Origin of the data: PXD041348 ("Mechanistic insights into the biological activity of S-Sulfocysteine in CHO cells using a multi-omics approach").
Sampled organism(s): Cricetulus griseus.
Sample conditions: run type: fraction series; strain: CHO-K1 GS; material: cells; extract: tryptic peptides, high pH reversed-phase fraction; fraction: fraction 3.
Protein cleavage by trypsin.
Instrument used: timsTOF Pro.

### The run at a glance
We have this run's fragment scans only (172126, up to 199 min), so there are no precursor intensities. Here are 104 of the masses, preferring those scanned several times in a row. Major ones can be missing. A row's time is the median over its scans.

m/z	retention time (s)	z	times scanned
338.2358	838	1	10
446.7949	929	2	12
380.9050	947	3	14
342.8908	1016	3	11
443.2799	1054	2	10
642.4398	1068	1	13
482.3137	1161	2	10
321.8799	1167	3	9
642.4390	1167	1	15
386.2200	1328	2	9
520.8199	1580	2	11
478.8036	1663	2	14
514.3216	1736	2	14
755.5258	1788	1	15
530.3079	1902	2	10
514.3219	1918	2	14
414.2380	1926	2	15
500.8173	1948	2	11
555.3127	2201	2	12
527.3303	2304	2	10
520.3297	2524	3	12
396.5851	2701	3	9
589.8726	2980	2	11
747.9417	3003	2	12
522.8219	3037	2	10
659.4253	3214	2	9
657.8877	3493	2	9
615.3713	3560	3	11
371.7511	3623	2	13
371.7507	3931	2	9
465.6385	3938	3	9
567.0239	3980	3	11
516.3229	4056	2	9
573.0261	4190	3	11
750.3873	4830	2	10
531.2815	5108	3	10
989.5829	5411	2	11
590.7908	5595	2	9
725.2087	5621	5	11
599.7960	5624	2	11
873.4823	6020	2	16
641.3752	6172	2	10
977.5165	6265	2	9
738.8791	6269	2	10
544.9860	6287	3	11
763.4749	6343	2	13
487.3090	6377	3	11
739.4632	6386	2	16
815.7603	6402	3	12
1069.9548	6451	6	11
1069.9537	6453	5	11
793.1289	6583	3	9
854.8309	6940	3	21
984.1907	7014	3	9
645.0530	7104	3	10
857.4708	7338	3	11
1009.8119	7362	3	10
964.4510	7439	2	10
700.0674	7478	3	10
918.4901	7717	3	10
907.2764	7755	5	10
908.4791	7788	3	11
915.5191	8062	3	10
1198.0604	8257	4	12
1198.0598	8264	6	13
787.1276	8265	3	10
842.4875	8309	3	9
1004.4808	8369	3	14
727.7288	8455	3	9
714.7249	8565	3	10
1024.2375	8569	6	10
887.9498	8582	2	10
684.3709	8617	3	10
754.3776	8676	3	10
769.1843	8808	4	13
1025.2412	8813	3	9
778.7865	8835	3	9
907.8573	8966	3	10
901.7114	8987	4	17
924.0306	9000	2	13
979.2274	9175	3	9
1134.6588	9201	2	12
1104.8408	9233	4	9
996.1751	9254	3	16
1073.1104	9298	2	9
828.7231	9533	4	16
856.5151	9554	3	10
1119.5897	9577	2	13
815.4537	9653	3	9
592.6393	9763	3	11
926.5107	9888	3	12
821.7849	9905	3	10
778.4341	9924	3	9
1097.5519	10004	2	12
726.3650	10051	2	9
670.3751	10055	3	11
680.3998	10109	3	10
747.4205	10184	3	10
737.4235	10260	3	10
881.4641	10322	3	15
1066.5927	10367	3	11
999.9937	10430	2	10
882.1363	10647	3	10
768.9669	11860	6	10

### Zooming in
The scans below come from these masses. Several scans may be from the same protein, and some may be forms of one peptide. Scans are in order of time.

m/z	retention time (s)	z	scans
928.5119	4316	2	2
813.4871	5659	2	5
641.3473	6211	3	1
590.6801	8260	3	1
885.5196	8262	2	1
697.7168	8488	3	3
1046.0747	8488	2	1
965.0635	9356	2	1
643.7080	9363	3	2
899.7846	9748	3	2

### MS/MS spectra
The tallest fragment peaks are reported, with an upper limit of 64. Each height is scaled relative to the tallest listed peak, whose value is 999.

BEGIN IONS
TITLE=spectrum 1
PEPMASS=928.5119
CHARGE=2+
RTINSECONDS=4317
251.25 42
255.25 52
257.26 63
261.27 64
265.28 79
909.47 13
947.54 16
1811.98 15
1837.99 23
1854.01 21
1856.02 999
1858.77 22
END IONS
First choice: (tmtpro)-VQGTGVTPPPTPSGTR
Estimated confidence: uncertain, 60%
From: Pyridoxal-dependent decarboxylase domain-containing protein 1 (H671_1g2072, A0A061IPF9), if the peptide is right
Marked peaks: y9 = 909.47 | b7 = 947.54 | prec = 1856.02

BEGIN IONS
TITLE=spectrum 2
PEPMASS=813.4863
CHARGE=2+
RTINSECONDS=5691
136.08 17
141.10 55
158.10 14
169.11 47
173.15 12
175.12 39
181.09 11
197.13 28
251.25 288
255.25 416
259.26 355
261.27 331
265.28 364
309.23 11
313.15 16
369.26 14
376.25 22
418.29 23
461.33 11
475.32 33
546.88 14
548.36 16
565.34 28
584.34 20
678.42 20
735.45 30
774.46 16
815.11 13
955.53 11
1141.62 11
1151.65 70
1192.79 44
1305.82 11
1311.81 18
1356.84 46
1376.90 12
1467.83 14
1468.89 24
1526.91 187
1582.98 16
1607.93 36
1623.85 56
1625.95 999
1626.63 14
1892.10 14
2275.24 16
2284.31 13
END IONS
First choice: (tmtpro)-AVPVSNVAPAAIGR
Estimated confidence: probable, 90%
From: Pyridoxal-dependent decarboxylase domain-containing protein 1 (H671_1g2072, A0A061IPF9)
Marked peaks: y1 = 175.12 | b1 = 376.25 | b2 = 475.32 | y6 = 584.34 | y10 = 955.53 | y12 = 1151.65 | prec = 1625.95

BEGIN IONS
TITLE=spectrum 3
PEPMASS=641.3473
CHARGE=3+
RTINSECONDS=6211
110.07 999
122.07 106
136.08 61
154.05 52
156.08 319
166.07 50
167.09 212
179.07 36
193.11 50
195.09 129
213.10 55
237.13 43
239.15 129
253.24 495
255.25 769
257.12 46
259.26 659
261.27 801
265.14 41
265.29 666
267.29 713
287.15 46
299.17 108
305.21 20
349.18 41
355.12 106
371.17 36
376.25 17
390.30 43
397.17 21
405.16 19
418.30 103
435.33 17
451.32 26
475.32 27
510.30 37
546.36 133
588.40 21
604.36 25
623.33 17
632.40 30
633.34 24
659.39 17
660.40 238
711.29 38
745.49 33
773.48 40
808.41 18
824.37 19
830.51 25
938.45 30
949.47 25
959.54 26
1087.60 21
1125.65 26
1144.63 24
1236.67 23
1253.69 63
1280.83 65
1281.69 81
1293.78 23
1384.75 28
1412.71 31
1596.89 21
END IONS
First choice: (tmtpro)-IQNIGEQGHMALLGH
Estimated confidence: secure, 99%
From: Pyridoxal-dependent decarboxylase domain-containing protein 1 (H671_1g2072, A0A061IPF9)
Marked peaks: imm(H) = 110.07 | y1 = 156.08 | y2-H2O = 195.09 | y2 = 213.10 | whole tag = 305.21 | a1 = 390.30 | internal-GHMA = 397.17 | b1 = 418.30 | y5 = 510.30 | b2 = 546.36 | a3 = 632.40 | b3 = 660.40 | a4 = 745.49 | b4 = 773.48 | b5 = 830.51 | b6 = 959.54 | b7 = 1087.60 | b8 = 1144.63 | a9 = 1253.69 | b9 = 1281.69 | b10 = 1412.71

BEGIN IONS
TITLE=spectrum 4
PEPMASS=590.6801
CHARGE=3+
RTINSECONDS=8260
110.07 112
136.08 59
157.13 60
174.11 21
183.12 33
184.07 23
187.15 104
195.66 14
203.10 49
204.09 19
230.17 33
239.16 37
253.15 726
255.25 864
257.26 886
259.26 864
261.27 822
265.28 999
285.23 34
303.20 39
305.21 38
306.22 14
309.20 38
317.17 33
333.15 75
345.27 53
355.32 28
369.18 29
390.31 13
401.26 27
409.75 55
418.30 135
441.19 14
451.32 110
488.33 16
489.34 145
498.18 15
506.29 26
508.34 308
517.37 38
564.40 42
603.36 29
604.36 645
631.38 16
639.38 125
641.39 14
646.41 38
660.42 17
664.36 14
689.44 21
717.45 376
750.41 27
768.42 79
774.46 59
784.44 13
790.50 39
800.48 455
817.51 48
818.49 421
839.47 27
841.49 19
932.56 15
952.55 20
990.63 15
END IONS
First choice: (tmtpro)-IADLTLAEMGK(tmtpro)
Estimated confidence: secure, 99%
From: Pyridoxal-dependent decarboxylase domain-containing protein 1 (H671_1g2072, A0A061IPF9)
Marked peaks: whole tag = 305.21 | a1 = 390.31 | b1 = 418.30 | y1 = 451.32 | b2 = 489.34 | y2 = 508.34 | b3 = 604.36 | y3 = 639.38 | b4 = 717.45 | y4-H2O = 750.41 | y4 = 768.42 | a5 = 790.50 | b5-H2O = 800.48 | b5 = 818.49 | y5 = 839.47 | y6 = 952.55

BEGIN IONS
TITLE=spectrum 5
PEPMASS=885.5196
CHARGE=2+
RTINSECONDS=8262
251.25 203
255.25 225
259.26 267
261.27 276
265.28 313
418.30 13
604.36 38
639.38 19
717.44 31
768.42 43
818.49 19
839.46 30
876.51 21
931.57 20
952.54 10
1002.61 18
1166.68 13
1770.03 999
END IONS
The same neutral mass as scan 4, at another charge and at about the same time. Shared peaks include scan 4's b1, b3, b4, b5, y3, y4, y5 and y6.
First choice: (tmtpro)-IADLTLAEMGK(tmtpro)
Estimated confidence: probable, 90%
From: Pyridoxal-dependent decarboxylase domain-containing protein 1 (H671_1g2072, A0A061IPF9)
Marked peaks: b1 = 418.30 | b3 = 604.36 | y3 = 639.38 | b4 = 717.44 | y4 = 768.42 | b5 = 818.49 | y5 = 839.46 | prec-H2O^2+ = 876.51 | b6 = 931.57 | y6 = 952.54 | b7 = 1002.61 | y8 = 1166.68 | prec = 1770.03

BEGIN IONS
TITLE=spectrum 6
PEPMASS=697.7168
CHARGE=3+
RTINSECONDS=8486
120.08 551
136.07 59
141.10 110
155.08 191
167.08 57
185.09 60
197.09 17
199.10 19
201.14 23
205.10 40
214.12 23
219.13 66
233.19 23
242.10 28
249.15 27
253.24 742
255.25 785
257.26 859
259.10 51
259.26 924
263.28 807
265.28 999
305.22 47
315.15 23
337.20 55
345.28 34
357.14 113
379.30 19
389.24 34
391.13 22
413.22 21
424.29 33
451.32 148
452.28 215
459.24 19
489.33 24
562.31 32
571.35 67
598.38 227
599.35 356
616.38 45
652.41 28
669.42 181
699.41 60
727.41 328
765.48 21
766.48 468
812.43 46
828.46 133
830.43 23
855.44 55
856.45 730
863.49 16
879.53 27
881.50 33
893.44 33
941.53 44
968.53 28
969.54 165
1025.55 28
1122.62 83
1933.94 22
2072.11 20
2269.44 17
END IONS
First choice: (tmtpro)-FFQELPGSDPAFK(tmtpro)
Estimated confidence: secure, 99%
From: Pyridoxal-dependent decarboxylase domain-containing protein 1 (H671_1g2072, A0A061IPF9)
Marked peaks: imm(F) = 120.08 | whole tag = 305.22 | internal-PGSD = 357.14 | a1 = 424.29 | y1 = 451.32 | b1 = 452.28 | a2 = 571.35 | y2 = 598.38 | b2 = 599.35 | y3 = 669.42 | a3 = 699.41 | b3 = 727.41 | y4 = 766.48 | a4 = 828.46 | b4 = 856.45 | y5-H2O = 863.49 | y5 = 881.50 | a5 = 941.53 | y6 = 968.53 | b5 = 969.54 | y7 = 1025.55 | y8 = 1122.62

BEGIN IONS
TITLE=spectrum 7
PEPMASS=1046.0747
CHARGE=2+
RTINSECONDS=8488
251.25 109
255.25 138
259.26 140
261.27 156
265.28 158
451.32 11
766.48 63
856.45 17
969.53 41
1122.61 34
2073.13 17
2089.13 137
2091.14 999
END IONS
The same neutral mass as scan 6, at another charge and at about the same time. Shared peaks include scan 6's b4, b5, y1, y4 and y8.
First choice: (tmtpro)-FFQELPGSDPAFK(tmtpro)
Estimated confidence: probable, 90%
From: Pyridoxal-dependent decarboxylase domain-containing protein 1 (H671_1g2072, A0A061IPF9)
Marked peaks: y1 = 451.32 | y4 = 766.48 | b4 = 856.45 | b5 = 969.53 | y8 = 1122.61 | prec = 2091.14

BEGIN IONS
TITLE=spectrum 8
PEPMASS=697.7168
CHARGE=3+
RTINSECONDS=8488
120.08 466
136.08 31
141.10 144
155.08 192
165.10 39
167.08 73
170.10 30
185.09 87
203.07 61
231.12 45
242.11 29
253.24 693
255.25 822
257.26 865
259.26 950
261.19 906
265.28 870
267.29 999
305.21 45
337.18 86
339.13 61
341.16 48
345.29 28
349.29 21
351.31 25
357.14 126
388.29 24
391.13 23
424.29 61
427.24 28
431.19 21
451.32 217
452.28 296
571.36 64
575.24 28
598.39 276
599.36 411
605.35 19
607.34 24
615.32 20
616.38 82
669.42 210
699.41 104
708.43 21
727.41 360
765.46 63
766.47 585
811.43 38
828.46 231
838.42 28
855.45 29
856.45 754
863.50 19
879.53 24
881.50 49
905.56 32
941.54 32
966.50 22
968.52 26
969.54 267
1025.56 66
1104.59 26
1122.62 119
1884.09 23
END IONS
The same precursor as scan 6 and at about the same time. Shared peaks include scan 6's y1, y2, y3, y4, y5, y6, y7 and y8.
First choice: (tmtpro)-FFQELPGSDPAFK(tmtpro)
Estimated confidence: secure, 99%
From: Pyridoxal-dependent decarboxylase domain-containing protein 1 (H671_1g2072, A0A061IPF9)
Marked peaks: imm(F) = 120.08 | internal-PGS = 242.11 | whole tag = 305.21 | internal-PGSD = 357.14 | a1 = 424.29 | y1 = 451.32 | b1 = 452.28 | a2 = 571.36 | y2 = 598.39 | b2 = 599.36 | y3 = 669.42 | a3 = 699.41 | b3 = 727.41 | y4 = 766.47 | y12-H2O^2+ = 811.43 | a4 = 828.46 | b4 = 856.45 | y5-H2O = 863.50 | y5 = 881.50 | a5 = 941.54 | y6 = 968.52 | b5 = 969.54 | y7 = 1025.56 | y8-H2O = 1104.59 | y8 = 1122.62

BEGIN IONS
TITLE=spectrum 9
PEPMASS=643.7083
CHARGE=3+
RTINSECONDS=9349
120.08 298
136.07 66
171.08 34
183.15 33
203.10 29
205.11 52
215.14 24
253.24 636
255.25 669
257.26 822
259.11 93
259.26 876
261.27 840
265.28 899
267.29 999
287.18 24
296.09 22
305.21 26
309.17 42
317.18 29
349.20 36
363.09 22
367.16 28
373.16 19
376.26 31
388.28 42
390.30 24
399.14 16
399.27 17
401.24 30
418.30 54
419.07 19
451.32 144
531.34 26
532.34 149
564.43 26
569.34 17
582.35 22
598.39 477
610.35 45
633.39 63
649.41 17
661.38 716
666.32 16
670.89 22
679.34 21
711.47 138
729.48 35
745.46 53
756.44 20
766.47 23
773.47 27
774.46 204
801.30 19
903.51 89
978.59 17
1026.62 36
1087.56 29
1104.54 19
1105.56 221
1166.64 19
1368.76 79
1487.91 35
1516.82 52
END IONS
First choice: (tmtpro)-LNELESDLIFK(tmtpro)
Estimated confidence: secure, 99%
From: Pyridoxal-dependent decarboxylase domain-containing protein 1 (H671_1g2072, A0A061IPF9)
Marked peaks: imm(F) = 120.08 | whole tag = 305.21 | a1 = 390.30 | b1 = 418.30 | y1 = 451.32 | b2 = 532.34 | y2 = 598.39 | a3 = 633.39 | b3 = 661.38 | y3 = 711.47 | b4 = 774.46 | b5 = 903.51 | y6 = 1026.62 | b7-H2O = 1087.56 | b7 = 1105.56

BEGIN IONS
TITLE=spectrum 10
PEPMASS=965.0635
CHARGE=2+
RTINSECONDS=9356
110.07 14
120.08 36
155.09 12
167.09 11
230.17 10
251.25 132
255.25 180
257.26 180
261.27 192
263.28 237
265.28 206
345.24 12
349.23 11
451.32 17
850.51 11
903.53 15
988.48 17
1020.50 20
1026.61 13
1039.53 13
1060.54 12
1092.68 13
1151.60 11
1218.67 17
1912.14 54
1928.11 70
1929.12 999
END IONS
First choice: (tmtpro)-LNELESDLIFK(tmtpro)
Estimated confidence: favoured, 75%
From: Pyridoxal-dependent decarboxylase domain-containing protein 1 (H671_1g2072, A0A061IPF9), if the peptide is right
Marked peaks: imm(F) = 120.08 | y1 = 451.32 | b5 = 903.53 | y6 = 1026.61 | b8 = 1218.67 | prec = 1929.12

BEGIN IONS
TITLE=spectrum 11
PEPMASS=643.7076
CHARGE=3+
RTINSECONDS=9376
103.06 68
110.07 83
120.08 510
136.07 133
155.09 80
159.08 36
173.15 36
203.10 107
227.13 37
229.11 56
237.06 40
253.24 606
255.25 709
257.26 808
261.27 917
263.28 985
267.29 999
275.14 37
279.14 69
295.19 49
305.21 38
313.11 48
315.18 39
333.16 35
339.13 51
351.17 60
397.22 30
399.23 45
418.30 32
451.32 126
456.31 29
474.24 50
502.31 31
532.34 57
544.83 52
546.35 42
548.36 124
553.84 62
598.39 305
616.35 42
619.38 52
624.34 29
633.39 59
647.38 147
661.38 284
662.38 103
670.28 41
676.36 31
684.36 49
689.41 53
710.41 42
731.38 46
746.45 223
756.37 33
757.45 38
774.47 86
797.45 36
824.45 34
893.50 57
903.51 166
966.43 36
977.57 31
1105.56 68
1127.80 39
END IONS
The same precursor as scan 9 and at about the same time. Recurring here: scan 9's b1, b2, b3, b4, b5, b7, y1 and y2.
First choice: (tmtpro)-LNELESDLIFK(tmtpro)
Estimated confidence: secure, 99%
From: Pyridoxal-dependent decarboxylase domain-containing protein 1 (H671_1g2072, A0A061IPF9)
Marked peaks: imm(F) = 120.08 | whole tag = 305.21 | b1 = 418.30 | y1 = 451.32 | b2 = 532.34 | y2 = 598.39 | a3 = 633.39 | b3 = 661.38 | b4-NH3 = 757.45 | b4 = 774.47 | b5 = 903.51 | b7 = 1105.56

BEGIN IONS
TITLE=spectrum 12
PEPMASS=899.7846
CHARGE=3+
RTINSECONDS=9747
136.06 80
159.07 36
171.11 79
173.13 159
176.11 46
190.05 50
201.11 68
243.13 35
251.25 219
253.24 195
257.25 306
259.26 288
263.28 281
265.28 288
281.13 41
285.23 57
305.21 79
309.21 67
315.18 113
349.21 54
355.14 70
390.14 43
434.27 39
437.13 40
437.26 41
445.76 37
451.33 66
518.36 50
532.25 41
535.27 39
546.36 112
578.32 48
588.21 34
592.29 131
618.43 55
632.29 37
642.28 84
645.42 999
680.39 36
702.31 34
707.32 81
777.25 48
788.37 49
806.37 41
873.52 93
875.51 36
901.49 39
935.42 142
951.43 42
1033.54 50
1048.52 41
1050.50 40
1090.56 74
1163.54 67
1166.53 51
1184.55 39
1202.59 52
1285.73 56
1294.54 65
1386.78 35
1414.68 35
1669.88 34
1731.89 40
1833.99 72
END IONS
First choice: (tmtpro)-QLVPMC(cam)GLTVMDLEVDGTC(cam)VR
Estimated confidence: secure, 99%
From: Pyridoxal-dependent decarboxylase domain-containing protein 1 (H671_1g2072, A0A061IPF9)
Marked peaks: a2 = 518.36 | y4 = 535.27 | b2 = 546.36 | y5 = 592.29 | b3 = 645.42 | y6 = 707.32 | y7-H2O = 788.37 | y7 = 806.37 | b5 = 873.52 | y8 = 935.42 | b6 = 1033.54 | y9 = 1048.52 | b7 = 1090.56 | y10 = 1163.54

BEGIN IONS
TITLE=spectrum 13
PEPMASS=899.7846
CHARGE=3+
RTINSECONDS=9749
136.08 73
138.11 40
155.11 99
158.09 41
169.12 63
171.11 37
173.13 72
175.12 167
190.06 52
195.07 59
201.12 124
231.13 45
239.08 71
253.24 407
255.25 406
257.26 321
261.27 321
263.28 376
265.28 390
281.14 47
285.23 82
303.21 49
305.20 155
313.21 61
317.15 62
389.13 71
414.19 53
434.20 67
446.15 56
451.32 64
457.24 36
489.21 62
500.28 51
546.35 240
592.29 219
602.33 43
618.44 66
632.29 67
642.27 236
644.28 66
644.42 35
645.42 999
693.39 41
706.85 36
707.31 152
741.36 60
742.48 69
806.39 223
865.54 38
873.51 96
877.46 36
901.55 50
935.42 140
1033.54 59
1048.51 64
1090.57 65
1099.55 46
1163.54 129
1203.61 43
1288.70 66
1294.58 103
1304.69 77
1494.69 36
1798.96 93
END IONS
The same precursor as scan 12 and at about the same time. Recurring here: that scan's b6, b7, y5, y6, y7, y8, y9 and y10.
First choice: (tmtpro)-QLVPMC(cam)GLTVMDLEVDGTC(cam)VR
Estimated confidence: secure, 99%
From: Pyridoxal-dependent decarboxylase domain-containing protein 1 (H671_1g2072, A0A061IPF9)
Marked peaks: y1-NH3 = 158.09 | y1 = 175.12 | internal-PMC(cam) = 389.13 | internal-PMC(cam)G = 446.15 | b2 = 546.35 | y5 = 592.29 | b3 = 645.42 | y6 = 707.31 | b4 = 742.48 | y7 = 806.39 | b5 = 873.51 | y8 = 935.42 | b6 = 1033.54 | y9 = 1048.51 | b7 = 1090.57 | y10 = 1163.54 | y11 = 1294.58 | b9 = 1304.69 | y13 = 1494.69

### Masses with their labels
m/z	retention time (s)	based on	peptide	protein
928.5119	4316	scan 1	(tmtpro)-VQGTGVTPPPTPSGTR (uncertain)	Pyridoxal-dependent decarboxylase domain-containing protein 1 (A0A061IPF9), if the peptide is right
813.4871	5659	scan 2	(tmtpro)-AVPVSNVAPAAIGR	Pyridoxal-dependent decarboxylase domain-containing protein 1 (A0A061IPF9)
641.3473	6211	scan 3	(tmtpro)-IQNIGEQGHMALLGH	Pyridoxal-dependent decarboxylase domain-containing protein 1 (A0A061IPF9)
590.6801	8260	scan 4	(tmtpro)-IADLTLAEMGK(tmtpro)	Pyridoxal-dependent decarboxylase domain-containing protein 1 (A0A061IPF9)
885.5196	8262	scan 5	(tmtpro)-IADLTLAEMGK(tmtpro)	Pyridoxal-dependent decarboxylase domain-containing protein 1 (A0A061IPF9)
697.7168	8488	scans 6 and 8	(tmtpro)-FFQELPGSDPAFK(tmtpro)	Pyridoxal-dependent decarboxylase domain-containing protein 1 (A0A061IPF9)
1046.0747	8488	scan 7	(tmtpro)-FFQELPGSDPAFK(tmtpro)	Pyridoxal-dependent decarboxylase domain-containing protein 1 (A0A061IPF9)
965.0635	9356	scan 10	(tmtpro)-LNELESDLIFK(tmtpro) (uncertain)	Pyridoxal-dependent decarboxylase domain-containing protein 1 (A0A061IPF9), if the peptide is right
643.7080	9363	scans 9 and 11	(tmtpro)-LNELESDLIFK(tmtpro)	Pyridoxal-dependent decarboxylase domain-containing protein 1 (A0A061IPF9)
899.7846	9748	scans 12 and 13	(tmtpro)-QLVPMC(cam)GLTVMDLEVDGTC(cam)VR	Pyridoxal-dependent decarboxylase domain-containing protein 1 (A0A061IPF9)

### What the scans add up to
- Scans 2, 3, 4, 5, 6, 7, 8, 9, 11, 12 and 13: 6 peptides of Pyridoxal-dependent decarboxylase domain-containing protein 1 (H671_1g2072, A0A061IPF9). These scans cover residues 8-18, 82-96, 394-420, 438-458 and 552-562 of its 805 residues. Scans 1 and 10 may belong here too.